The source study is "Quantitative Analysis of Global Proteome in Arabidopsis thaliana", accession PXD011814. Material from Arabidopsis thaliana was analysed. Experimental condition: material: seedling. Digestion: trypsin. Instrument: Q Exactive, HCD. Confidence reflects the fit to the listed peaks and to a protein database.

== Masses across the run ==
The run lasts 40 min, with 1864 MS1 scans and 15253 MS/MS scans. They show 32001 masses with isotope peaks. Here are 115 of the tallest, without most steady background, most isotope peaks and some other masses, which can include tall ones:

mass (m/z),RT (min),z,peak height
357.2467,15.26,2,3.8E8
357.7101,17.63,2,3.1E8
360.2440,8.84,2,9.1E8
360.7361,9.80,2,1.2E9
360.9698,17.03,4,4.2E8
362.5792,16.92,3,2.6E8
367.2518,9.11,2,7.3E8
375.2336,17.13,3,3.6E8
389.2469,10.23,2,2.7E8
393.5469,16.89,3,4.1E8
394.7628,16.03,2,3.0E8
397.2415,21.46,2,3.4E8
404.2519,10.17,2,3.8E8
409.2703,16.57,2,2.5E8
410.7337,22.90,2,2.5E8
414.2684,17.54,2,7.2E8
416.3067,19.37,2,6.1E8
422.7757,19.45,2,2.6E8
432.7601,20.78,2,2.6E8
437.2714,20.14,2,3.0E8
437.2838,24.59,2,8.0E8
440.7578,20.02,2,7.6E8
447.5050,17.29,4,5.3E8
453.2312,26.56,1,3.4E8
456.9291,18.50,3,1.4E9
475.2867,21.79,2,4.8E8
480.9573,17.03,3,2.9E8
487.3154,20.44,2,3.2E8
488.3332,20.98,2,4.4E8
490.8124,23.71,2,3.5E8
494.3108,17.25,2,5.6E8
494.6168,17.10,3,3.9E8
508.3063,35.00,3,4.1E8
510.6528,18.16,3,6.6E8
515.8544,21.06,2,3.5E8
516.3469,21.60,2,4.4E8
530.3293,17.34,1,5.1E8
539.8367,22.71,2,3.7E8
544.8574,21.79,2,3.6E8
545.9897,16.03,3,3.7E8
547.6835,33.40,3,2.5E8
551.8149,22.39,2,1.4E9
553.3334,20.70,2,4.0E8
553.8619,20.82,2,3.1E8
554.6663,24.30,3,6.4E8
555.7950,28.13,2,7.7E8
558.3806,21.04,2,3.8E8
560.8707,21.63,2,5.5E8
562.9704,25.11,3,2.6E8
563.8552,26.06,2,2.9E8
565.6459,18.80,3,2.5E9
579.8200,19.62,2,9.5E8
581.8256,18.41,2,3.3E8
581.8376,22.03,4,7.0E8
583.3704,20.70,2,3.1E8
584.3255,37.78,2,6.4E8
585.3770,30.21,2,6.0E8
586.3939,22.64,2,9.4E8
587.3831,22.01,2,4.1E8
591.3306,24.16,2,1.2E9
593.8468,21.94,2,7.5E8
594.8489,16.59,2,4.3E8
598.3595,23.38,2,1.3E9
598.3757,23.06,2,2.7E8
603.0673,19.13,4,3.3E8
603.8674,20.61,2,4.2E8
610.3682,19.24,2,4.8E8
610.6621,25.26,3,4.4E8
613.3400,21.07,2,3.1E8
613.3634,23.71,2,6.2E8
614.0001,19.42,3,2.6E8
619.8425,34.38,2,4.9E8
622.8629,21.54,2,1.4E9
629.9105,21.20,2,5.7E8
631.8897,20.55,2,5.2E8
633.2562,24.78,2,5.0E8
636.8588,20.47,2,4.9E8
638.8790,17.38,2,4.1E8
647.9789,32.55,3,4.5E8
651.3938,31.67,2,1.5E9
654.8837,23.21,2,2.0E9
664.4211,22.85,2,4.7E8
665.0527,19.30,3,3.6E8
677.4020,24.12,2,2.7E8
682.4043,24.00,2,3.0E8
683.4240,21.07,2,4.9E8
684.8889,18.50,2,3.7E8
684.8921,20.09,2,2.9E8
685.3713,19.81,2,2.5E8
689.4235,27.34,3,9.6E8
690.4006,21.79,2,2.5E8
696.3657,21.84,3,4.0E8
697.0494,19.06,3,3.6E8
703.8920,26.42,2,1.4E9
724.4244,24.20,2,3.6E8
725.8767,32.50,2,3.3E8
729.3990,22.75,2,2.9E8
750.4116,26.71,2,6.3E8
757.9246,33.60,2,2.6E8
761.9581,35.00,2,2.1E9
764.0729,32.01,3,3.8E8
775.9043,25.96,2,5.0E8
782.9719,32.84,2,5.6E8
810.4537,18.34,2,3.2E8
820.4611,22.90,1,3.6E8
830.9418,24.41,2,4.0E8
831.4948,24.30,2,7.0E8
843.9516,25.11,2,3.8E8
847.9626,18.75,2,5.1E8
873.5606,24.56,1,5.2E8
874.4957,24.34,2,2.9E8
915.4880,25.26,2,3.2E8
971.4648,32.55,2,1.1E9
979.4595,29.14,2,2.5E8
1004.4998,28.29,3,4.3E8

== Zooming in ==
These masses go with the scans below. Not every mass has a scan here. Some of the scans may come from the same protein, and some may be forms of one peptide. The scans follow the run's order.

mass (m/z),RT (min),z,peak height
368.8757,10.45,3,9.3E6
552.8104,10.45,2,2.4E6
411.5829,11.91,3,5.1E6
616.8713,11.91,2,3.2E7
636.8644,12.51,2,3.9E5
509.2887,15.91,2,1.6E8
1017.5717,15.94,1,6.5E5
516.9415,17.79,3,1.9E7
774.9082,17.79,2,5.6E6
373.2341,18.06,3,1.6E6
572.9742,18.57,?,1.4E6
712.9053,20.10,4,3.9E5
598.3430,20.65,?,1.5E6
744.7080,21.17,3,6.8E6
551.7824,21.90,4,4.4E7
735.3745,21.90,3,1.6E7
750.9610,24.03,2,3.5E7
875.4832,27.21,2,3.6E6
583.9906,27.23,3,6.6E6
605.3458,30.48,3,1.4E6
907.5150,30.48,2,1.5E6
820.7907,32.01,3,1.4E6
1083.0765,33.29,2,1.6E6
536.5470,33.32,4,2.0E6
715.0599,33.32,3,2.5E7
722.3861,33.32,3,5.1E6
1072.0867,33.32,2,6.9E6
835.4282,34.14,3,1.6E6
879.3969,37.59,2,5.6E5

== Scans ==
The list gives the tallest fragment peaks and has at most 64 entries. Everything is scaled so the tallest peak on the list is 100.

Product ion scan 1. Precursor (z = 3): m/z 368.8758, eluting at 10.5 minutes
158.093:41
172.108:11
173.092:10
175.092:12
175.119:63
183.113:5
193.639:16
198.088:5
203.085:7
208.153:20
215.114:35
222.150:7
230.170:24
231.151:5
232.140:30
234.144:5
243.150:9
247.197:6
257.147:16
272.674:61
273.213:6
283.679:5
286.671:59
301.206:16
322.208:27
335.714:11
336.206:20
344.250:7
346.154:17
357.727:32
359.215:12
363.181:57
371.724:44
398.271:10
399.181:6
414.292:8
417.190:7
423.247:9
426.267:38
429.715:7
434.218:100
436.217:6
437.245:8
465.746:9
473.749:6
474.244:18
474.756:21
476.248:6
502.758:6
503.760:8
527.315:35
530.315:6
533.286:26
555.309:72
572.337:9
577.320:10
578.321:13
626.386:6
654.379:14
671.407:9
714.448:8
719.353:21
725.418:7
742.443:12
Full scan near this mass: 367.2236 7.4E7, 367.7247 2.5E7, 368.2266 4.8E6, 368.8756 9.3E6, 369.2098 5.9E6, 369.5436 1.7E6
Ions assigned: y1 +R at 175.12, y2 +G at 232.14, y3 +M at 363.18, y4 +A at 434.22, y5 +V at 533.29, y7 +GE at 719.35, b1²⁺ +[TMT6plex]-R at 193.64, b2²⁺ +G at 222.15, b3 +E at 572.34, b3²⁺ at 286.67, b4 +V at 671.41, b4²⁺ at 336.21, b5 +A at 742.44, b5²⁺ at 371.72, b6²⁺ +M at 437.25, y1-NH3 at 158.09, y2-NH3 at 215.11, y3-NH3 at 346.15, y4-NH3 at 417.19, b2-NH3 at 426.27, b3-NH3 at 555.31, b4-NH3 at 654.38, b5-NH3 at 725.42, a5 at 714.45, internal-AM-CO at 175.09, internal-AM at 203.09, intact tag at 230.17
Putative IDs:
1. [TMT6plex]-RGEVAMGR	0.99

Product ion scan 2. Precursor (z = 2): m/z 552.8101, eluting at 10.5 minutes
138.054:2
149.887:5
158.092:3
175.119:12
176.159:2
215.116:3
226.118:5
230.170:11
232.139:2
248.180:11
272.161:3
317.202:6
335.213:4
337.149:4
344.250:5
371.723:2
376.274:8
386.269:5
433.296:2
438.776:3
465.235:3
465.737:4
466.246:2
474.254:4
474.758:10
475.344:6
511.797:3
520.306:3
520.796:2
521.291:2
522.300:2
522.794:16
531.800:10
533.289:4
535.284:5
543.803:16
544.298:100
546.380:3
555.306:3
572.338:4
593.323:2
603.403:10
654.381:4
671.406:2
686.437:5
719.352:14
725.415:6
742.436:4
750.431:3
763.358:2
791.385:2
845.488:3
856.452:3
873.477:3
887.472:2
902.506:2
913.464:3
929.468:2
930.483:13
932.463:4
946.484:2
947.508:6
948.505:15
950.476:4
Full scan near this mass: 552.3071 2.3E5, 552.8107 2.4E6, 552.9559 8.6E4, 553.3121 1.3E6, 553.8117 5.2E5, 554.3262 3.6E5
Same neutral mass as scan 1, in a different charge state and at about the same time. Shared peaks include that scan's b3, b4, b5, b5²⁺, y1, y2, y5 and y7.
Ions assigned: y1 +R at 175.12, y2 +G at 232.14, y5 +VAM at 533.29, y7 +GE at 719.35, b1 +[TMT6plex]-R at 386.27, b3 +GE at 572.34, b4 +V at 671.41, b5 +A at 742.44, b5²⁺ at 371.72, b6 +M at 873.48, y1-NH3 at 158.09, y2-NH3 at 215.12, b3-NH3 at 555.31, b4-NH3 at 654.38, b5-NH3 at 725.42, b6-NH3 at 856.45, b7-NH3 at 913.46, a6 at 845.49, precursor-H2O²⁺ at 543.80, precursor-NH3²⁺ at 544.30, intact tag at 230.17
Putative IDs:
1. [TMT6plex]-RGEVAMGR	0.99

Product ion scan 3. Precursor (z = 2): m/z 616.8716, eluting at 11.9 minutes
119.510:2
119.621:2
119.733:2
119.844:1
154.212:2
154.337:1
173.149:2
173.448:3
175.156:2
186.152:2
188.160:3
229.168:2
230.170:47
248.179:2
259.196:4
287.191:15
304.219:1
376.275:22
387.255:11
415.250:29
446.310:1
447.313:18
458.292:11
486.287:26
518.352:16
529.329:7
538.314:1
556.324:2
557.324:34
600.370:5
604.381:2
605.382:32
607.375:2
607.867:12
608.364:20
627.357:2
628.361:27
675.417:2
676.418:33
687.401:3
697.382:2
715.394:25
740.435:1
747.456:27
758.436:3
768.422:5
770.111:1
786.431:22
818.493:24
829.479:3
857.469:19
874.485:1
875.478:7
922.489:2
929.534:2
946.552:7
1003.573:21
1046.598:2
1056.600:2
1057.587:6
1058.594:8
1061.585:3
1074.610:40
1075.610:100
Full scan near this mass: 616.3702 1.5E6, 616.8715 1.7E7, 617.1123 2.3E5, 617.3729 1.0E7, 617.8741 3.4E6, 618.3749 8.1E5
Ions assigned: y1 +K[TMT6plex] at 376.28, y2 +A at 447.31, y3 +A at 518.35, y4 +S at 605.38, y5 +A at 676.42, y6 +A at 747.46, y7 +A at 818.49, y8 +Q at 946.55, b1 +[TMT6plex]-G at 287.19, b2 +Q at 415.25, b3 +A at 486.29, b4 +A at 557.32, b5 +A at 628.36, b6 +S at 715.39, b7 +A at 786.43, b8 +A at 857.47, y8-NH3 at 929.53, b6-H2O at 697.38, b7-H2O at 768.42, a1 at 259.20, a2 at 387.26, a3 at 458.29, a4 at 529.33, a5 at 600.37, a6 at 687.40, a7 at 758.44, precursor-H2O²⁺ at 607.87, precursor-NH3²⁺ at 608.36, intact tag at 230.17
Putative IDs:
1. [TMT6plex]-GQAAASAAK[TMT6plex]	0.99

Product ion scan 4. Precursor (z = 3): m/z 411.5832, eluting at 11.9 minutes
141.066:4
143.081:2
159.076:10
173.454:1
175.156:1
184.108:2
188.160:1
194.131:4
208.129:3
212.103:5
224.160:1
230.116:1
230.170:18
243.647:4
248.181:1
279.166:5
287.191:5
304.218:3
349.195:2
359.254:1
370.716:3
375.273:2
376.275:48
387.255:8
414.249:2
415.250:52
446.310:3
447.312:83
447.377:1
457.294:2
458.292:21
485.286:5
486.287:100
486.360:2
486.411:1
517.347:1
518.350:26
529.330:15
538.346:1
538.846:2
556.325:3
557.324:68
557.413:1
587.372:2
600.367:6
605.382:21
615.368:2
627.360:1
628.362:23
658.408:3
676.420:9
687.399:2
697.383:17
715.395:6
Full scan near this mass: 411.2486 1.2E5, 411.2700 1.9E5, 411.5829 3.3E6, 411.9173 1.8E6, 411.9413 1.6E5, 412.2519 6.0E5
Same neutral mass as scan 3, at another charge and at about the same time. The peaks in common include that scan's b4, b5, b6, y1, y2, y3, y4 and y5.
Ions assigned: y1 +K[TMT6plex] at 376.28, y2 +A at 447.31, y2²⁺ at 224.16, y3 +A at 518.35, y4 +S at 605.38, y5 +A at 676.42, b1 +[TMT6plex]-G at 287.19, b2 +Q at 415.25, b3 +A at 486.29, b4 +A at 557.32, b5 +A at 628.36, b6 +S at 715.40, y4-H2O at 587.37, y5-H2O at 658.41, b6-H2O at 697.38, a2 at 387.26, a3 at 458.29, a4 at 529.33, a5 at 600.37, a6 at 687.40, internal-AS-H2O at 141.07, internal-AA at 143.08, internal-AS at 159.08, internal-AAS-H2O at 212.10, internal-AAS at 230.12, intact tag at 230.17
Putative IDs:
1. [TMT6plex]-GQAAASAAK[TMT6plex]	0.99

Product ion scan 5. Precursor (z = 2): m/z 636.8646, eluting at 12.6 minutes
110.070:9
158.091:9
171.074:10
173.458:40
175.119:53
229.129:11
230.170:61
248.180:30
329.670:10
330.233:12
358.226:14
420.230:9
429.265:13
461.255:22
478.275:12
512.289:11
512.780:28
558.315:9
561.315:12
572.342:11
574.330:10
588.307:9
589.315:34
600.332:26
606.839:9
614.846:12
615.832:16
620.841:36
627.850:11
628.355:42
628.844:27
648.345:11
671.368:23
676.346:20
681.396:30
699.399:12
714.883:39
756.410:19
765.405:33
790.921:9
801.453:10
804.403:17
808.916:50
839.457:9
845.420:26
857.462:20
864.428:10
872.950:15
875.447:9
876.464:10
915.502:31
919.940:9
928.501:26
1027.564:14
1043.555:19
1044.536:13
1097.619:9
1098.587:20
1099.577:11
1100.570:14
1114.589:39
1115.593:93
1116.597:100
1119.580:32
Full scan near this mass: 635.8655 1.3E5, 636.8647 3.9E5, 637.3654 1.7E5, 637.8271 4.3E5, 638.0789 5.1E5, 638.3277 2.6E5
Ions assigned: y1 +R at 175.12, y6 at 574.33, y8 +QV at 801.45, y9 +N at 915.50, b1 +[TMT6plex]-Q at 358.23, b3 +NQ at 600.33, b4 +V at 699.40, b5 +G at 756.41, b6 +T at 857.46, b7 +A at 928.50, b8 +V at 1027.56, y1-NH3 at 158.09, y2-NH3 at 229.13, b4-H2O at 681.40, b6-H2O at 839.46, a1 at 330.23, a3 at 572.34, precursor-H2O²⁺ at 627.85, precursor-NH3²⁺ at 628.36, intact tag at 230.17
Putative IDs:
1. [TMT6plex]-QNQVGTAVAR	0.99
Likely also present: [TMT6plex]-GSSQSQQSTSTGSSTARPGLAAPR (4+, m/z 637.83): b3 at 461.26, b4 at 589.32, b5 at 676.35, b6 at 804.40

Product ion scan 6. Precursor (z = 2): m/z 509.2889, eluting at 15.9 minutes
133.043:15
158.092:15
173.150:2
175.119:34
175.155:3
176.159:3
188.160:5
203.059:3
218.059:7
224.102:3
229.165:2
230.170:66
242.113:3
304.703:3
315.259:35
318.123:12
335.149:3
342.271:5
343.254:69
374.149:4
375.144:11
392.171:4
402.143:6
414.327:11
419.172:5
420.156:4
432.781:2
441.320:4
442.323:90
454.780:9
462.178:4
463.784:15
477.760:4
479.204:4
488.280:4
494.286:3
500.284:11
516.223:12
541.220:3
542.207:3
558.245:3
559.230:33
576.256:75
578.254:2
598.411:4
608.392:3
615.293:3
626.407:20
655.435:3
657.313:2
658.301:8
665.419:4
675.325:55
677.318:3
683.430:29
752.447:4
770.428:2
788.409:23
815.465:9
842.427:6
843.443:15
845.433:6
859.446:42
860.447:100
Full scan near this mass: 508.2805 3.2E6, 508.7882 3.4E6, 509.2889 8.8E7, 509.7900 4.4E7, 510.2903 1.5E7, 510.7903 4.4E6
Ions assigned: y1 +R at 175.12, y2 +C[Carbamidomethyl] at 335.15, y3 +G at 392.17, y4 +S at 479.20, y5 +P at 576.26, y6 +V at 675.33, b1 +[TMT6plex]-I at 343.25, b2 +V at 442.32, b4 +PS at 626.41, b5 +G at 683.43, y1-NH3 at 158.09, y2-NH3 at 318.12, y3-NH3 at 375.14, y4-NH3 at 462.18, y5-H2O at 558.25, y5-NH3 at 559.23, y6-H2O at 657.31, y6-NH3 at 658.30, b4-H2O at 608.39, b5-H2O at 665.42, a1 at 315.26, a2 at 414.33, a4 at 598.41, a5 at 655.44, precursor-H2O²⁺ at 500.28, internal-GC[Carbamidomethyl] at 218.06, internal-PSG-H2O at 224.10, internal-PSG at 242.11, internal-PSGC[Carbamidomethyl] at 402.14, immonium C(cam) at 133.04, intact tag at 230.17
Putative IDs:
1. [TMT6plex]-IVPSGC[Carbamidomethyl]R	0.99

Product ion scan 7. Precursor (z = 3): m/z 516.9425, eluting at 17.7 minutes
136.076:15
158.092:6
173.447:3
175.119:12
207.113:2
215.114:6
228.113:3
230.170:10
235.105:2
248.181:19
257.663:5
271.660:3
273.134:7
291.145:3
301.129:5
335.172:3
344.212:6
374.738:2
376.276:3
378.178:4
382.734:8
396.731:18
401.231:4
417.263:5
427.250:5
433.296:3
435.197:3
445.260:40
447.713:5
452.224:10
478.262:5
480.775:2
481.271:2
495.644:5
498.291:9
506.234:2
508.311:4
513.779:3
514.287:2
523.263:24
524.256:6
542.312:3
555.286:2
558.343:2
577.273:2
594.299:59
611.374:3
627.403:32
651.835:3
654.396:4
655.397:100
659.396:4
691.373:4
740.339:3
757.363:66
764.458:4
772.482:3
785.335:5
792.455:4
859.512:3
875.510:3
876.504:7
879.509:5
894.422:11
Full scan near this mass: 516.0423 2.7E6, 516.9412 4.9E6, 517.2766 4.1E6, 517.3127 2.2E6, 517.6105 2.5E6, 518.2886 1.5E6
Ions assigned: y1 +R at 175.12, y4 +GYG at 452.22, y5 +A at 523.26, y6 +A at 594.30, y7 +Y at 757.36, y8 +H at 894.42, y8²⁺ at 447.71, b1 +[TMT6plex]-N at 344.21, b2 +T at 445.26, b3 +P at 542.31, b4 +L at 655.40, b5 +H at 792.46, b5²⁺ at 396.73, b6²⁺ +Y at 478.26, b7²⁺ +A at 513.78, y1-NH3 at 158.09, y2-NH3 at 215.11, y3-NH3 at 378.18, y4-NH3 at 435.20, y5-NH3 at 506.23, y6-NH3 at 577.27, y7-NH3 at 740.34, b2-H2O at 427.25, a2 at 417.26, a4 at 627.40, a5 at 764.46, internal-YA-CO at 207.11, internal-YA at 235.11, internal-HY-CO at 273.13, internal-HY at 301.13, immonium Y at 136.08, intact tag at 230.17
Putative IDs:
1. [TMT6plex]-NTPLHYAAGYGR	0.99

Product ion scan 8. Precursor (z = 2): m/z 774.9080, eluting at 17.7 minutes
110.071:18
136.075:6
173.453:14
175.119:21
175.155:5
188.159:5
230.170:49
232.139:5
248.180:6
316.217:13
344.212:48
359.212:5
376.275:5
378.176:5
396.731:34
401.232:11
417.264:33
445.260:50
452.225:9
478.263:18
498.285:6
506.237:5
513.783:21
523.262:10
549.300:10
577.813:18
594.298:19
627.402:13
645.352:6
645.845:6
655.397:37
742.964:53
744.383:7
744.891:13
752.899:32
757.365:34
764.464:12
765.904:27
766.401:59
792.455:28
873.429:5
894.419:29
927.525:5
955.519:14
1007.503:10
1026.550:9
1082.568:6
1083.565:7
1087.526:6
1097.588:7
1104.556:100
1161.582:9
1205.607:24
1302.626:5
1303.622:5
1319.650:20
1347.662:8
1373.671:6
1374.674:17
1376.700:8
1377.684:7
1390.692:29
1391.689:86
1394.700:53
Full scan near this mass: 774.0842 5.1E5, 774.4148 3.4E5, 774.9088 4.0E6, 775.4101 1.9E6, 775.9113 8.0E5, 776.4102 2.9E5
The same neutral mass as scan 7, at another charge and at about the same time. Shared peaks include that scan's b6²⁺, b7²⁺, y1, y4, y5, y6, y7 and y8.
Ions assigned: y1 +R at 175.12, y2 +G at 232.14, y4 +GY at 452.23, y5 +A at 523.26, y6 +A at 594.30, y7 +Y at 757.37, y8 +H at 894.42, y9 +L at 1007.50, y10 +P at 1104.56, y11 +T at 1205.61, b1 +[TMT6plex]-N at 344.21, b2 +T at 445.26, b4 +PL at 655.40, b5 +H at 792.46, b6 +Y at 955.52, b6²⁺ at 478.26, b7 +A at 1026.55, b7²⁺ at 513.78, b8 +A at 1097.59, b8²⁺ at 549.30, b9²⁺ +G at 577.81, y3-NH3 at 378.18, y5-NH3 at 506.24, y10-NH3 at 1087.53, a1 at 316.22, a2 at 417.26, a4 at 627.40, a5 at 764.46, a6 at 927.53, precursor-H2O²⁺ at 765.90, precursor-NH3²⁺ at 766.40, immonium H at 110.07, immonium Y at 136.08, intact tag at 230.17
Putative IDs:
1. [TMT6plex]-NTPLHYAAGYGR	0.99

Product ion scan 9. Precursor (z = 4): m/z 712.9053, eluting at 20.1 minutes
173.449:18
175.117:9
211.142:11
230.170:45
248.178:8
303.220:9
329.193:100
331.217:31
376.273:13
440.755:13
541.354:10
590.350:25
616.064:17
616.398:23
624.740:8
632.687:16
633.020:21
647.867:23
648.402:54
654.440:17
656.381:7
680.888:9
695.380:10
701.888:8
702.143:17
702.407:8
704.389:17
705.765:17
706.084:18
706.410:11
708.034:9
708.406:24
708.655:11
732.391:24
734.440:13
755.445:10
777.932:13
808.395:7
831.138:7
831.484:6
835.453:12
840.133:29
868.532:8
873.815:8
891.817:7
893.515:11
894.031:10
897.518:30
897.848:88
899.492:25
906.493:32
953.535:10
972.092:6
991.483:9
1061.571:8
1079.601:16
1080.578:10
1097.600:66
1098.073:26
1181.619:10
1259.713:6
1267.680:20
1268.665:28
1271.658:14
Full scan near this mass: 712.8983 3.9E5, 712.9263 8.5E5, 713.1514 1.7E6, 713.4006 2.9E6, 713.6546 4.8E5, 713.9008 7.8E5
Ions assigned: y1 +K[TMT6plex] at 376.27, y6²⁺ at 590.35, y7²⁺ +D at 647.87, y10³⁺ +EK[TMT6plex]N[Deamidated] at 632.69, y13²⁺ +PSD at 1098.07, y13³⁺ at 732.39, y16²⁺ +PLI at 1259.71, y16³⁺ at 840.13, b1 +[TMT6plex]-T at 331.22, b3 +PL at 541.35, b4 +I at 654.44, b7 +PSD at 953.54, b10²⁺ +EK[TMT6plex]N[Deamidated] at 777.93, b11²⁺ +D at 835.45, a1 at 303.22, precursor-H2O⁴⁺ at 708.41, precursor-NH3⁴⁺ at 708.66, intact tag at 230.17, y10³⁺ isotope at 633.02
Putative IDs:
1. [TMT6plex]-TPLIPSDEK[TMT6plex]N[Deamidated]DTK[TMT6plex]EESK[TMT6plex]	0.50

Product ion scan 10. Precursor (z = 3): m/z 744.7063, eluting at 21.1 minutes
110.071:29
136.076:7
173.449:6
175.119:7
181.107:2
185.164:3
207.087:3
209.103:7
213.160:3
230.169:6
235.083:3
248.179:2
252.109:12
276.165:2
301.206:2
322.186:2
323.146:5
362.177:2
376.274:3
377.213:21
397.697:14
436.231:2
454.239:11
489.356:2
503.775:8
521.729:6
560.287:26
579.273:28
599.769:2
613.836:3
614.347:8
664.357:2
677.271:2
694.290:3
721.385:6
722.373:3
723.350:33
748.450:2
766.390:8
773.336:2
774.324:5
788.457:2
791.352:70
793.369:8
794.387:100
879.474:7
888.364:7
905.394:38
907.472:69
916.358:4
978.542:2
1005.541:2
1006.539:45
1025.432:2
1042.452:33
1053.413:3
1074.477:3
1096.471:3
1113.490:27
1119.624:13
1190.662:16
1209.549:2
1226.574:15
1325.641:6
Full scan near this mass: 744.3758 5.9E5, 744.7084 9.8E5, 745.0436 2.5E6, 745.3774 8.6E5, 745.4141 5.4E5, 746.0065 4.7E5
Ions assigned: y1 +R at 175.12, y2 +T at 276.17, y3 +T at 377.21, y5 +SD at 579.27, y7 +PD at 791.35, y8 +N at 905.39, y9 +H at 1042.45, y9²⁺ at 521.73, y10 +A at 1113.49, y11 +I at 1226.57, y12 +V at 1325.64, b1 +[TMT6plex]-A at 301.21, b4 +SGD at 560.29, b5 +Y at 723.35, b6 +A at 794.39, b7 +I at 907.47, b8 +V at 1006.54, b9 +I at 1119.62, b10 +A at 1190.66, b11²⁺ +H at 664.36, b12²⁺ +N at 721.39, y6-NH3 at 677.27, y7-H2O at 773.34, y7-NH3 at 774.32, y8-NH3 at 888.36, y9-NH3 at 1025.43, y10-NH3 at 1096.47, y11-NH3 at 1209.55, a6 at 766.39, a7 at 879.47, a8 at 978.54, internal-AH-CO at 181.11, internal-IV-CO at 185.16, internal-AH at 209.10, internal-IV at 213.16, internal-HN at 252.11, internal-IAH at 322.19, internal-AHN at 323.15, internal-IAHN at 436.23, immonium H at 110.07, immonium Y at 136.08, intact tag at 230.17
Putative IDs:
1. [TMT6plex]-ASGDYAIVIAHNPDSDTTR	0.99

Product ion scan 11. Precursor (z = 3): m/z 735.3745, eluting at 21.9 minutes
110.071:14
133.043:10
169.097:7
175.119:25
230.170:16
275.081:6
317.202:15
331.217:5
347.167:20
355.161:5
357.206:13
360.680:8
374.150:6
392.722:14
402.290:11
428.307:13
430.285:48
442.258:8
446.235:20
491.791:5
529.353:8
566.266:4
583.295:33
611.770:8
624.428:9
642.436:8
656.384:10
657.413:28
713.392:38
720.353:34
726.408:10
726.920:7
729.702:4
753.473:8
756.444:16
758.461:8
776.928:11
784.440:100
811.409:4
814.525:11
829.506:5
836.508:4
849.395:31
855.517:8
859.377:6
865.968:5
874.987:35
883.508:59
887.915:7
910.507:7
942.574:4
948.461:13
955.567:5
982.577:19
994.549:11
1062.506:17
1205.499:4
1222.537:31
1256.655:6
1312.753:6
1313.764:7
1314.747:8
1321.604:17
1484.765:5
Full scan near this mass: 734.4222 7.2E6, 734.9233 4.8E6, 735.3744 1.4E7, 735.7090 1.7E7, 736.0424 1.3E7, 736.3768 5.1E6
Ions assigned: y1 +R at 175.12, y3 +GD at 347.17, y4 +V at 446.24, y5 +H at 583.30, y6 +H at 720.35, y6²⁺ at 360.68, y7 +E at 849.40, y8 +V at 948.46, y9 +N at 1062.51, y10 +C[Carbamidomethyl] at 1222.54, y10²⁺ at 611.77, y11 +V at 1321.60, y16²⁺ at 887.92, b1 +[TMT6plex]-S at 317.20, b2 +I at 430.29, b4 +PE at 656.38, b6 +GA at 784.44, b7 +V at 883.51, b8 +V at 982.58, b10 +C[Carbamidomethyl]N at 1256.66, b12 +VE at 1484.77, b13²⁺ +H at 811.41, y5-NH3 at 566.27, y10-NH3 at 1205.50, a2 at 402.29, a6 at 756.44, a7 at 855.52, precursor-NH3³⁺ at 729.70, internal-C[Carbamidomethyl]N at 275.08, internal-PEGA at 355.16, internal-VC[Carbamidomethyl]N at 374.15, immonium H at 110.07, immonium C(cam) at 133.04, intact tag at 230.17
Putative IDs:
1. [TMT6plex]-SIPEGAVVC[Carbamidomethyl]NVEHHVGDR	0.99
Likely also present: [TMT6plex]-TVVLATPPSK[TMT6plex] (2+, m/z 735.97): b3 at 529.35, b4 at 642.44, y4 at 657.41, y5 at 758.46, b6 at 814.53

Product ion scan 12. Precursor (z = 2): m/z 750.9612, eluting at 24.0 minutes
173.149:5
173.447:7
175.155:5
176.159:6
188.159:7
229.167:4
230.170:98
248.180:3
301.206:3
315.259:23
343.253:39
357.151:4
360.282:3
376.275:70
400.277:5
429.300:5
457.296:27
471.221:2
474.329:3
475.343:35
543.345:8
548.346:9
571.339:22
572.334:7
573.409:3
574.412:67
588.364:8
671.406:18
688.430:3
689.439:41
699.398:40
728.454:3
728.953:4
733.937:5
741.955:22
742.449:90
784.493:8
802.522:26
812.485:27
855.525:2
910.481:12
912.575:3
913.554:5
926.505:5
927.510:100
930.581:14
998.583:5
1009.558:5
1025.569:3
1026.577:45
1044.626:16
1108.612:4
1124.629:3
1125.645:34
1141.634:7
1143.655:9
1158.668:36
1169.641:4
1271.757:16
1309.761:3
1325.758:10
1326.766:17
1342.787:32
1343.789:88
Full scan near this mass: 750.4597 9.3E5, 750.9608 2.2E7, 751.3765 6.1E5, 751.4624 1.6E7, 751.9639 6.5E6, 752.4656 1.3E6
Ions assigned: y1 +K[TMT6plex] at 376.28, y2 +V at 475.34, y3 +V at 574.41, y4 +D at 689.44, y5 +L at 802.52, y6 +Q at 930.58, y7 +N at 1044.63, y8 +N at 1158.67, b1 +[TMT6plex]-L at 343.25, b2 +N at 457.30, b3 +N at 571.34, b4 +Q at 699.40, b5 +L at 812.49, b6 +D at 927.51, b7 +V at 1026.58, b8 +V at 1125.65, y6-H2O at 912.58, y6-NH3 at 913.55, y8-NH3 at 1141.63, b6-NH3 at 910.48, b7-NH3 at 1009.56, b8-NH3 at 1108.61, a1 at 315.26, a2 at 429.30, a3 at 543.35, a4 at 671.41, a7 at 998.58, precursor-H2O²⁺ at 741.96, precursor-NH3²⁺ at 742.45, internal-NNQ at 357.15, internal-NQLD at 471.22, intact tag at 230.17
Putative IDs:
1. [TMT6plex]-LNNQLDVVK[TMT6plex]	0.99

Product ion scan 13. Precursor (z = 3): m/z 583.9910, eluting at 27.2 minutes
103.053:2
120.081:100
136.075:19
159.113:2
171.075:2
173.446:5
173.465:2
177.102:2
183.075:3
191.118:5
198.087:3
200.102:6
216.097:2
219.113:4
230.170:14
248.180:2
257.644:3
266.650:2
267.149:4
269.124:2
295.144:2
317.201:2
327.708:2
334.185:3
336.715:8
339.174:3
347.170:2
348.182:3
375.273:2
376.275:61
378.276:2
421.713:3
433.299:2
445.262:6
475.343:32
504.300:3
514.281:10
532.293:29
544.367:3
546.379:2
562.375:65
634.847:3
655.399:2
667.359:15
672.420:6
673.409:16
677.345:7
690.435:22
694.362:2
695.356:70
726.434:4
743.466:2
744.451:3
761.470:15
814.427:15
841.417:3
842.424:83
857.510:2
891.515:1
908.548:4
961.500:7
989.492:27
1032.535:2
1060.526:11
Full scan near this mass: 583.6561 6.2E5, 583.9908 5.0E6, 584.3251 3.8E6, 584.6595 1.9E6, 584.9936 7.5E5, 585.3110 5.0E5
Ions assigned: y1 +K[TMT6plex] at 376.28, y2 +V at 475.34, y3 +S at 562.38, y4 +Q at 690.44, y5 +A at 761.47, y6 +F at 908.55, b1 +[TMT6plex]-S at 317.20, b2 +Q at 445.26, b3 +S at 532.29, b4 +Y at 695.36, b5 +F at 842.42, b6 +F at 989.49, b7 +A at 1060.53, y3-H2O at 544.37, y4-H2O at 672.42, y4-NH3 at 673.41, y4-H2O²⁺ at 336.72, y5-H2O at 743.47, y5-NH3 at 744.45, y6-NH3 at 891.52, b3-H2O at 514.28, b4-H2O at 677.35, a3 at 504.30, a4 at 667.36, a5 at 814.43, a6 at 961.50, a7 at 1032.54, internal-FA-CO at 191.12, internal-QS-H2O at 198.09, internal-AQ at 200.10, internal-QS at 216.10, internal-FA at 219.11, internal-FF-CO at 267.15, internal-FF at 295.14, internal-FAQ at 347.17, immonium F at 120.08, immonium Y at 136.08, intact tag at 230.17
Putative IDs:
1. [TMT6plex]-SQSYFFAQSVK[TMT6plex]	0.99

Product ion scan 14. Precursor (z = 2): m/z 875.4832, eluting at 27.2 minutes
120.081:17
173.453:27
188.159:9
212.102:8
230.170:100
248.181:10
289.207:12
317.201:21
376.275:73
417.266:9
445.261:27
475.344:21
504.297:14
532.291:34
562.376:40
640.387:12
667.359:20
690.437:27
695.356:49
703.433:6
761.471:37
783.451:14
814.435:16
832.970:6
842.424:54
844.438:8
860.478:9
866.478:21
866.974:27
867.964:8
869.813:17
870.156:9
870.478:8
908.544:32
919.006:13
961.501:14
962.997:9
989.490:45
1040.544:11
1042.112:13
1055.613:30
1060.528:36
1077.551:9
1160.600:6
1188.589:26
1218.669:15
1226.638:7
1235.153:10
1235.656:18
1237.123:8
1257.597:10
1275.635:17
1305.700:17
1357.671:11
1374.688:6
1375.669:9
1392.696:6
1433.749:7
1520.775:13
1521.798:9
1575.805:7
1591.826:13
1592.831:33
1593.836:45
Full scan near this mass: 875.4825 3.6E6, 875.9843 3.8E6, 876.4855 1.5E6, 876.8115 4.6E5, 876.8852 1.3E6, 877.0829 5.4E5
The same neutral mass as scan 13, in a different charge state and at about the same time. Shared peaks include scan 13's b6, b7, y1, y2, y3, y4, y5 and y6.
Ions assigned: y1 +K[TMT6plex] at 376.28, y2 +V at 475.34, y3 +S at 562.38, y4 +Q at 690.44, y5 +A at 761.47, y6 +F at 908.54, y7 +F at 1055.61, y8 +Y at 1218.67, y9 +S at 1305.70, y10 +Q at 1433.75, b1 +[TMT6plex]-S at 317.20, b2 +Q at 445.26, b3 +S at 532.29, b4 +Y at 695.36, b5 +F at 842.42, b6 +F at 989.49, b7 +A at 1060.53, b8 +Q at 1188.59, b10 +SV at 1374.69, b9-H2O at 1257.60, b10-NH3 at 1357.67, a1 at 289.21, a2 at 417.27, a3 at 504.30, a4 at 667.36, a6 at 961.50, a8 at 1160.60, precursor-H2O²⁺ at 866.48, precursor-NH3²⁺ at 866.97, immonium F at 120.08, intact tag at 230.17
Putative IDs:
1. [TMT6plex]-SQSYFFAQSVK[TMT6plex]	0.99

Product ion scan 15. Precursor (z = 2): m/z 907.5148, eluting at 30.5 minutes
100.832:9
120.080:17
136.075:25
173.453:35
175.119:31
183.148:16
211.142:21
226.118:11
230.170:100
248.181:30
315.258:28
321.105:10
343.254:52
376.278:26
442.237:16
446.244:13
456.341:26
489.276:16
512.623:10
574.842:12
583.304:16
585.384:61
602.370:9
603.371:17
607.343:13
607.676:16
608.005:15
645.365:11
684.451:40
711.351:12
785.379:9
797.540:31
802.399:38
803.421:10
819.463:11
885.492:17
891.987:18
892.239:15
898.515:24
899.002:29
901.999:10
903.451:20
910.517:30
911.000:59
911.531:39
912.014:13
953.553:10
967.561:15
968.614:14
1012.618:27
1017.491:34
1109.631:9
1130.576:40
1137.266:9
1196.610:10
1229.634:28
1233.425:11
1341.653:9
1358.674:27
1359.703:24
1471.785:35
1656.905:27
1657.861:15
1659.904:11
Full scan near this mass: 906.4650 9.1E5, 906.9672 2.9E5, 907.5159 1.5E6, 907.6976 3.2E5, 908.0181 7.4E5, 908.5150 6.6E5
Ions assigned: y1 +R at 175.12, y4 +SVQ at 489.28, y7 +PSE at 802.40, y8 +T at 903.45, y9 +N at 1017.49, y10 +L at 1130.58, y11 +V at 1229.63, y12 +E at 1358.67, y13 +L at 1471.79, b1 +[TMT6plex]-L at 343.25, b2 +L at 456.34, b3 +E at 585.38, b4 +V at 684.45, b5 +L at 797.54, b7 +NT at 1012.62, y7-NH3 at 785.38, y12-NH3 at 1341.65, a1 at 315.26, precursor-H2O²⁺ at 898.52, precursor-NH3²⁺ at 899.00, intact tag at 230.17
Putative IDs:
1. [TMT6plex]-LLEVLNTPSESVQR	0.99

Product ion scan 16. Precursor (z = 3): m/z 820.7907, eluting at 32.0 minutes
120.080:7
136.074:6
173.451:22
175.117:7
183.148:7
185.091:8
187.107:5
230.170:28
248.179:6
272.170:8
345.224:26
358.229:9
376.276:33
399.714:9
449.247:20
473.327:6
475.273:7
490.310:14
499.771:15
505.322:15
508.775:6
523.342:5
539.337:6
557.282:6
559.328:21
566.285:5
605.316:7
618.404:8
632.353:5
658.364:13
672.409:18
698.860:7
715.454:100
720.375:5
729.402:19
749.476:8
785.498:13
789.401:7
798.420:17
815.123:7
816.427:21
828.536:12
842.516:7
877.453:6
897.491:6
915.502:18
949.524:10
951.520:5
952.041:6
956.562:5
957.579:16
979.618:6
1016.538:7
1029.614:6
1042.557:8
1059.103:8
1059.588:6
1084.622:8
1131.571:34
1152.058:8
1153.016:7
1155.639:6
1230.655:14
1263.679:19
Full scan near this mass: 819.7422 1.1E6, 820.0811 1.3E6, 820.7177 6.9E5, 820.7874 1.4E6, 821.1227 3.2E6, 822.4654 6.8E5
Ions assigned: y1 +K[TMT6plex] at 376.28, y2 +E at 505.32, y3 +L at 618.40, y4 +P at 715.45, y4²⁺ at 358.23, y5 +L at 828.54, y6 +E at 957.58, b4 at 658.36, b5 +A at 729.40, b6 +S at 816.43, b7 +V at 915.50, b8 +T at 1016.54, b9 +D at 1131.57, b10 +V at 1230.66, y16-H2O²⁺ at 949.52, y18-H2O²⁺ at 1042.56, b6-H2O at 798.42, b7-H2O at 897.49, precursor-NH3³⁺ at 815.12, internal-SV at 187.11, intact tag at 230.17
Putative IDs:
1. [TMT6plex]-EEGLASVTDVTTAELPLEK[TMT6plex]	0.99

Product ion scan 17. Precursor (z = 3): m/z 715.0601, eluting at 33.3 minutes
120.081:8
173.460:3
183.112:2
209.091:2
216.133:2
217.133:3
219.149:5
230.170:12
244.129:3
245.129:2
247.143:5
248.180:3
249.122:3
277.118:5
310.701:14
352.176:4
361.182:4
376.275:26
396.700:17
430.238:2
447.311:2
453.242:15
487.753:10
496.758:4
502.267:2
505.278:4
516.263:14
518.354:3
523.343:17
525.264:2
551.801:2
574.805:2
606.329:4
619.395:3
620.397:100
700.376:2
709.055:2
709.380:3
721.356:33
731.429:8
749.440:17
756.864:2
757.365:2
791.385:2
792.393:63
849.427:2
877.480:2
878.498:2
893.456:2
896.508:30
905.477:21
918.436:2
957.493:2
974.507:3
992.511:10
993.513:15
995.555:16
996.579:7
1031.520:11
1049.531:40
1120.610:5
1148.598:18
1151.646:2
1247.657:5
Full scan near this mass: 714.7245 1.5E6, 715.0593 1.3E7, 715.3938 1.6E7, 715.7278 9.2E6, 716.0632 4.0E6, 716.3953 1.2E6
Ions assigned: y1 +K[TMT6plex] at 376.28, y2 +F at 523.34, y3 +P at 620.40, y3²⁺ at 310.70, y4 +E at 749.44, y5 +F at 896.51, b3 +[TMT6plex]-SST at 505.28, b4 +T at 606.33, b5 +D at 721.36, b6 +A at 792.39, b7 +L at 905.48, b8 +S at 992.51, b9 +G at 1049.53, b10 +V at 1148.60, b11 +V at 1247.66, y4-H2O at 731.43, y5-H2O at 878.50, b8-H2O at 974.51, b9-H2O at 1031.52, a7 at 877.48, a10 at 1120.61, precursor-H2O³⁺ at 709.06, precursor-NH3³⁺ at 709.38, internal-PF-CO at 217.13, internal-VF-CO at 219.15, internal-SGV at 244.13, internal-PF at 245.13, internal-VF at 247.14, internal-FE-CO at 249.12, internal-FE at 277.12, immonium F at 120.08, intact tag at 230.17
Putative IDs:
1. [TMT6plex]-SSTTDALSGVVFEPFK[TMT6plex]	0.99

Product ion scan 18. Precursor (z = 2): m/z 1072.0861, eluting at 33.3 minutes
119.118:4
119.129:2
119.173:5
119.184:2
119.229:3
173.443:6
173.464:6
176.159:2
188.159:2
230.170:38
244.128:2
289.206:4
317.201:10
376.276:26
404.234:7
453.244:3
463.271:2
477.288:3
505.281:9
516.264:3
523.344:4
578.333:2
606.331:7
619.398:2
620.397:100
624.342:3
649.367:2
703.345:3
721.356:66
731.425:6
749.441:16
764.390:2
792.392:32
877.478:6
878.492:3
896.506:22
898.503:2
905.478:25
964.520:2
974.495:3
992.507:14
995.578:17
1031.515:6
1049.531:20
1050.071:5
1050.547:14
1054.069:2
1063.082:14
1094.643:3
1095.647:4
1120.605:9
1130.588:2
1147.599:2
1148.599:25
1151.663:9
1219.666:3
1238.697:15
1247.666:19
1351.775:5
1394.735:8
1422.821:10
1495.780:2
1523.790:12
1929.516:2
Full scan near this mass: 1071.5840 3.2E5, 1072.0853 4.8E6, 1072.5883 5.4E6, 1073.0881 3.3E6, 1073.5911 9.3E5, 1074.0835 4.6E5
Same neutral mass as scan 17, at another charge and at about the same time. Recurring here: scan 17's b9, b10, b11, y1, y2, y3, y4 and y5.
Ions assigned: y1 +K[TMT6plex] at 376.28, y2 +F at 523.34, y3 +P at 620.40, y4 +E at 749.44, y5 +F at 896.51, y6 +V at 995.58, y7 +V at 1094.64, y8 +G at 1151.66, y9 +S at 1238.70, y10 +L at 1351.78, y11 +A at 1422.82, b1 +[TMT6plex]-S at 317.20, b2 +S at 404.23, b3 +T at 505.28, b4 +T at 606.33, b5 +D at 721.36, b6 +A at 792.39, b7 +L at 905.48, b8 +S at 992.51, b9 +G at 1049.53, b10 +V at 1148.60, b11 +V at 1247.67, b12 +F at 1394.74, b13 +E at 1523.79, y4-H2O at 731.43, y5-H2O at 878.49, b5-H2O at 703.35, b8-H2O at 974.50, b9-H2O at 1031.52, b10-H2O at 1130.59, a1 at 289.21, a3 at 477.29, a4 at 578.33, a7 at 877.48, a8 at 964.52, a10 at 1120.61, a11 at 1219.67, a13 at 1495.78, precursor-H2O²⁺ at 1063.08, internal-SGV at 244.13, intact tag at 230.17, y7 isotope at 1095.65
Putative IDs:
1. [TMT6plex]-SSTTDALSGVVFEPFK[TMT6plex]	0.99

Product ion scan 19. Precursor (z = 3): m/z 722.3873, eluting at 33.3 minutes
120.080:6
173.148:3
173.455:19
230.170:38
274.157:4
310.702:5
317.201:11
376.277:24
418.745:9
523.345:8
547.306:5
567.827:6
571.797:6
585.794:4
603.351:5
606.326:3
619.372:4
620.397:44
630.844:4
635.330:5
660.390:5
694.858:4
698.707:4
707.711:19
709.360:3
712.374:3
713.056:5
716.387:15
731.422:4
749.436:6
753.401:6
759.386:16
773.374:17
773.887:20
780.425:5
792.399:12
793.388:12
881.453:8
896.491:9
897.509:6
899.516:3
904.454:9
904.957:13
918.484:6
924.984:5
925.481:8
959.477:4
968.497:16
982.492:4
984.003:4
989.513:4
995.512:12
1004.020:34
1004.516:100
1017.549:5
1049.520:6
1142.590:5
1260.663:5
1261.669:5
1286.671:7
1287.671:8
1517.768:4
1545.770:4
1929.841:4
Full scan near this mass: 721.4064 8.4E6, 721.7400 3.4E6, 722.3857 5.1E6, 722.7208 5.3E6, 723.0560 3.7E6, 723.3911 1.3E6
Relative to scan 17, the neutral mass is about 21.98 Da heavier. Shared peaks include that scan's b4, b6, b9, y1, y2, y3 and y3²⁺. Shifted by that mass: that scan's y5 to 918.48.
Ions assigned: y1 +K[TMT6plex] at 376.28, y2 +F at 523.35, y3 +P at 620.40, y3²⁺ at 310.70, y5 +FE[Cation:Na] at 918.48, y6 +V at 1017.55, y9 +SGV at 1260.66, y9²⁺ at 630.84, y12²⁺ +DAL at 780.43, y14²⁺ +TT at 881.45, y15²⁺ +S at 924.98, b1 +[TMT6plex]-S at 317.20, b4 +STT at 606.33, b6 +DA at 792.40, b9 +LSG at 1049.52, b13 at 1545.77, y4-H2O at 753.40, a13 at 1517.77, precursor-H2O³⁺ at 716.39, immonium F at 120.08, intact tag at 230.17, y15²⁺ isotope at 925.48, y9 isotope at 1261.67
Putative IDs:
1. [TMT6plex]-SSTTDALSGVVFEPFK[TMT6plex], carrying a sodium ion in place of a proton (+21.982 Da) at an undetermined site	0.90

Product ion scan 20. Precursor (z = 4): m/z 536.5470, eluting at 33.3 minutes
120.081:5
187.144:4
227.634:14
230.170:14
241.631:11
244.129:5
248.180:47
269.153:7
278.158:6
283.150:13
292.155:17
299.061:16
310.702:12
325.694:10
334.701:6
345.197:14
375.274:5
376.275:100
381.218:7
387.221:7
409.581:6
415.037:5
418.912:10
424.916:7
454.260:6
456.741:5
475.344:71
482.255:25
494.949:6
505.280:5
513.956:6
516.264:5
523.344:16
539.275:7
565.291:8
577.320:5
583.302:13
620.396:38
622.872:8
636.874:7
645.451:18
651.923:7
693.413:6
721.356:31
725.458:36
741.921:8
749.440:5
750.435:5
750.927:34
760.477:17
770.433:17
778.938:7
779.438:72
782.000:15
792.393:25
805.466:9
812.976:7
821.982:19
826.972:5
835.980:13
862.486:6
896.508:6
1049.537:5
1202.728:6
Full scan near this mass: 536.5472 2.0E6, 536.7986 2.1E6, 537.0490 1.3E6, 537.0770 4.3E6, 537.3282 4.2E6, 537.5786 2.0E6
The same neutral mass as scan 17, in a different charge state and at about the same time. The peaks in common include that scan's b6, b9, y1, y2, y3, y3²⁺, y4 and y5.
Ions assigned: y1 +K[TMT6plex] at 376.28, y2 +F at 523.34, y3 +P at 620.40, y3²⁺ at 310.70, y4 +E at 749.44, y5 +F at 896.51, b3 +[TMT6plex]-SST at 505.28, b5 +TD at 721.36, b6 +A at 792.39, b9 +LSG at 1049.54, internal-SGV at 244.13, immonium F at 120.08, intact tag at 230.17
Putative IDs:
1. [TMT6plex]-SSTTDALSGVVFEPFK[TMT6plex]	0.99

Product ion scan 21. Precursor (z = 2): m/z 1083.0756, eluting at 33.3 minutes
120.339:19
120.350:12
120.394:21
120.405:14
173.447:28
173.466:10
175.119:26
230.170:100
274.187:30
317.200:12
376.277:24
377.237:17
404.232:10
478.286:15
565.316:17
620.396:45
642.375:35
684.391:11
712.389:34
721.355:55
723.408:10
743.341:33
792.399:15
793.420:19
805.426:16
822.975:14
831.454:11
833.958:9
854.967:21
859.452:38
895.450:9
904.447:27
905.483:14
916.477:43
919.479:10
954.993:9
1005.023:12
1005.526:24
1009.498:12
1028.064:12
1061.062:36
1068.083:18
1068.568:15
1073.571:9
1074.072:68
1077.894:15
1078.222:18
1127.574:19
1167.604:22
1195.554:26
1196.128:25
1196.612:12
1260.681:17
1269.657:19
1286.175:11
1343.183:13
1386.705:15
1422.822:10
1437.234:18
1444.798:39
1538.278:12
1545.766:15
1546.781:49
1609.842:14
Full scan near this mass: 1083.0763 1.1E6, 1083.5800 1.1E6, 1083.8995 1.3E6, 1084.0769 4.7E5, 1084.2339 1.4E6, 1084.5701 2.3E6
Ions assigned: y1 +K[TMT6plex] at 376.28, y3 +PF at 620.40, y9 at 1260.68, y11 +AL at 1444.80, b1 +[TMT6plex]-S at 317.20, b2 +S at 404.23, b5 +TTD at 721.36, b6 +A at 792.40, b7 +L at 905.48, b13 at 1545.77, y15-NH3²⁺ at 916.48, precursor-H2O²⁺ at 1074.07, intact tag at 230.17
Putative IDs:
1. [TMT6plex]-SSTTDALSGVVFEPFK[TMT6plex] with a sodium ion in place of a proton (+21.982 Da) (unlocalised)	0.40

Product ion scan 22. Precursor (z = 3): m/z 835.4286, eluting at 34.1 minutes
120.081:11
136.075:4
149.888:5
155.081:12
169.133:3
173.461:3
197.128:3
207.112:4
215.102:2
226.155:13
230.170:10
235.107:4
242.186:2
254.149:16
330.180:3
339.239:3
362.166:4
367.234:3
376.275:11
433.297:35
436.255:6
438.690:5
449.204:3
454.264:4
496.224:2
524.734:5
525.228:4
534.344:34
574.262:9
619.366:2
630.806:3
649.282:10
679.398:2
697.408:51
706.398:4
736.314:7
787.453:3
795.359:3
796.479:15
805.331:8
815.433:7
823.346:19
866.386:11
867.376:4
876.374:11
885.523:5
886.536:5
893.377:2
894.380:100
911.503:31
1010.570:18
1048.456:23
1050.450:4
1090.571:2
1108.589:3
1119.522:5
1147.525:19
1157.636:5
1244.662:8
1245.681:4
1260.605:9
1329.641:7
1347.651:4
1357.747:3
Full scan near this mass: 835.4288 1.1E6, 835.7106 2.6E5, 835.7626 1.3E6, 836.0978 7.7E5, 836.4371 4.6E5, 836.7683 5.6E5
Ions assigned: y1 +K[TMT6plex] at 376.28, y2 +G at 433.30, y3 +T at 534.34, y4 +Y at 697.41, y5 +V at 796.48, y6 +D at 911.50, y7 +V at 1010.57, y8 +F at 1157.64, y9 +S at 1244.66, y10 +L at 1357.75, b4 at 649.28, b5 +S at 736.31, b6 +S at 823.35, b7 +A at 894.38, b9 +PG at 1048.46, b10 +V at 1147.53, b11 +L at 1260.61, b12 +S at 1347.65, y4-H2O at 679.40, b6-H2O at 805.33, b7-H2O at 876.37, b12-H2O at 1329.64, a7 at 866.39, internal-PG at 155.08, internal-SF-CO at 207.11, internal-VD at 215.10, internal-SF at 235.11, internal-PGV at 254.15, internal-PGVL at 367.23, internal-SFVD at 449.20, internal-PGVLS at 454.26, immonium F at 120.08, immonium Y at 136.08, intact tag at 230.17
Putative IDs:
1. [TMT6plex]-C[Carbamidomethyl]GSDSSAPGVLSFVDVYTGK[TMT6plex]	0.99

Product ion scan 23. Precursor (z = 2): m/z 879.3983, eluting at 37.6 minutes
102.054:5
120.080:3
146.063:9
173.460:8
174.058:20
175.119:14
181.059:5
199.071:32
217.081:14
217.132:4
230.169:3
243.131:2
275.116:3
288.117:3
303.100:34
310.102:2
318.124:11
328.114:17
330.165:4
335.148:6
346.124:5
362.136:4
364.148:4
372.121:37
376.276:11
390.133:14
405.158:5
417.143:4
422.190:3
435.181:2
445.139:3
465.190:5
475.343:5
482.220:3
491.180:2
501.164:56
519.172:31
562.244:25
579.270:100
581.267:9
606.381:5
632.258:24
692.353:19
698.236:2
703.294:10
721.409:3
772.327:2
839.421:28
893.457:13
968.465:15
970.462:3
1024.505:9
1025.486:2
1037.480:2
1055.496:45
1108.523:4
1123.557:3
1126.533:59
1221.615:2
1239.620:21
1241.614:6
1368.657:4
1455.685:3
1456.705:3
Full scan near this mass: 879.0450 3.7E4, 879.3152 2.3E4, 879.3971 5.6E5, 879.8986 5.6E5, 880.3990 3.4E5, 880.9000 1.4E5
Ions assigned: y1 +R at 175.12, y2 +C[Carbamidomethyl] at 335.15, y3 +F at 482.22, y4 +P at 579.27, y5 +L at 692.35, y6 +F at 839.42, y7 +E at 968.47, y8 +S at 1055.50, y9 +A at 1126.53, y10 +I at 1239.62, y11 +E at 1368.66, y12 +S at 1455.69, b1 +[Acetyl]-M at 174.06, b2 +E at 303.10, b3 +S at 390.13, b4 +E at 519.17, b5 +I at 632.26, b6 +A at 703.29, y2-NH3 at 318.12, y3-NH3 at 465.19, y4-NH3 at 562.24, y8-H2O at 1037.48, y9-H2O at 1108.52, y10-H2O at 1221.62, b3-H2O at 372.12, b4-H2O at 501.16, a1 at 146.06, a3 at 362.14, a4 at 491.18, internal-ES-H2O at 199.07, internal-ES at 217.08, internal-EI at 243.13, internal-ASE at 288.12, internal-ESE-H2O at 328.11, internal-SEI at 330.17, internal-ESE at 346.12, internal-SEF at 364.15, internal-PFC[Carbamidomethyl] at 405.16, immonium E at 102.05, immonium F at 120.08
Putative IDs:
1. [Acetyl]-MESEIASEFLPFC[Carbamidomethyl]R	0.99

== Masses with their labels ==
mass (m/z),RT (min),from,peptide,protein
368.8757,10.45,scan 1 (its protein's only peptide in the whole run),[TMT6plex]-RGEVAMGR,ABCG36 (rests on one peptide)
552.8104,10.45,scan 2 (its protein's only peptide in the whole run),[TMT6plex]-RGEVAMGR,ABCG36 (rests on one peptide)
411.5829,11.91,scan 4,[TMT6plex]-GQAAASAAK[TMT6plex],RPL8A
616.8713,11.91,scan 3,[TMT6plex]-GQAAASAAK[TMT6plex],RPL8A
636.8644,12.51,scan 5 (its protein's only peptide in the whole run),[TMT6plex]-QNQVGTAVAR,LD (rests on one peptide)
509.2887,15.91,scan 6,[TMT6plex]-IVPSGC[Carbamidomethyl]R,RPL8A (or a close relative)
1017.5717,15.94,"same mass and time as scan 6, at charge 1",[TMT6plex]-IVPSGC[Carbamidomethyl]R,RPL8A (or a close relative)
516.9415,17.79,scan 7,[TMT6plex]-NTPLHYAAGYGR,AKR2B (or a close relative)
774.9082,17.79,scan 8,[TMT6plex]-NTPLHYAAGYGR,AKR2B (or a close relative)
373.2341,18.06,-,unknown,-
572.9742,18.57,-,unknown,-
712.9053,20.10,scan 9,[TMT6plex]-TPLIPSDEK[TMT6plex]N[Deamidated]DTK[TMT6plex]EESK[TMT6plex] (uncertain),"AKR2B, if the peptide is right"
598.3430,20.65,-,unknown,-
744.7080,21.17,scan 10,[TMT6plex]-ASGDYAIVIAHNPDSDTTR,RPL8A
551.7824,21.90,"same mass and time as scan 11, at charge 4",[TMT6plex]-SIPEGAVVC[Carbamidomethyl]NVEHHVGDR,RPL8A
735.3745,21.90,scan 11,[TMT6plex]-SIPEGAVVC[Carbamidomethyl]NVEHHVGDR,RPL8A
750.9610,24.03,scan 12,[TMT6plex]-LNNQLDVVK[TMT6plex],AKR2B
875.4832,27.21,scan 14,[TMT6plex]-SQSYFFAQSVK[TMT6plex],ER membrane protein complex subunit 1 (A0A7G2FBW7)
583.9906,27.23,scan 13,[TMT6plex]-SQSYFFAQSVK[TMT6plex],ER membrane protein complex subunit 1 (A0A7G2FBW7)
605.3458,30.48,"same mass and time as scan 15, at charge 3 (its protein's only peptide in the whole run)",[TMT6plex]-LLEVLNTPSESVQR,ILA (rests on one peptide)
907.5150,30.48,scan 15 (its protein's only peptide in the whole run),[TMT6plex]-LLEVLNTPSESVQR,ILA (rests on one peptide)
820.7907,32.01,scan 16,[TMT6plex]-EEGLASVTDVTTAELPLEK[TMT6plex],ER membrane protein complex subunit 1 (A0A7G2FBW7)
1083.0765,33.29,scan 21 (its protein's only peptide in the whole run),"[TMT6plex]-SSTTDALSGVVFEPFK[TMT6plex] plus a sodium ion in place of a proton (+21.982 Da), site not determined (only a guess)","FER4, if the peptide is right (rests on one peptide)"
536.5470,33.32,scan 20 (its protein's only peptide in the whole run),[TMT6plex]-SSTTDALSGVVFEPFK[TMT6plex],FER4 (rests on one peptide)
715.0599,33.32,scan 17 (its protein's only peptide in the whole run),[TMT6plex]-SSTTDALSGVVFEPFK[TMT6plex],FER4 (rests on one peptide)
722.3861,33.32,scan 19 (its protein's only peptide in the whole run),[TMT6plex]-SSTTDALSGVVFEPFK[TMT6plex] with a sodium ion in place of a proton (+21.982 Da); the site is not settled,FER4 (rests on one peptide)
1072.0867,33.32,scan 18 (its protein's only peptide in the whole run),[TMT6plex]-SSTTDALSGVVFEPFK[TMT6plex],FER4 (rests on one peptide)
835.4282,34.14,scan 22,[TMT6plex]-C[Carbamidomethyl]GSDSSAPGVLSFVDVYTGK[TMT6plex],ER membrane protein complex subunit 1 (A0A7G2FBW7)
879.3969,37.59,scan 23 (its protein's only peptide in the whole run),[Acetyl]-MESEIASEFLPFC[Carbamidomethyl]R,CXE5 (rests on one peptide)

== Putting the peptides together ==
- Scans 3, 4, 6, 10 and 11: 4 peptides of Large ribosomal subunit protein uL2z (RPL8A, P46286). These scans cover residues 106-123, 129-147, 157-163 and 248-256 of its 258 residues. 1 of the peptides could also come from a close relative.
- Scans 7, 8 and 12: 2 peptides of Ankyrin repeat domain-containing protein 2B (AKR2B, Q29Q26). These scans cover residues 287-298 and 328-336 of its 344 residues. 1 of the peptides could also come from a close relative. Scan 9 may belong here too.
- Scans 13, 14, 16 and 22: 3 peptides of ER membrane protein complex subunit 1 (AT9943_LOCUS18901, A0A7G2FBW7). These scans cover residues 959-977, 1104-1123 and 1375-1385 of its 1533 residues.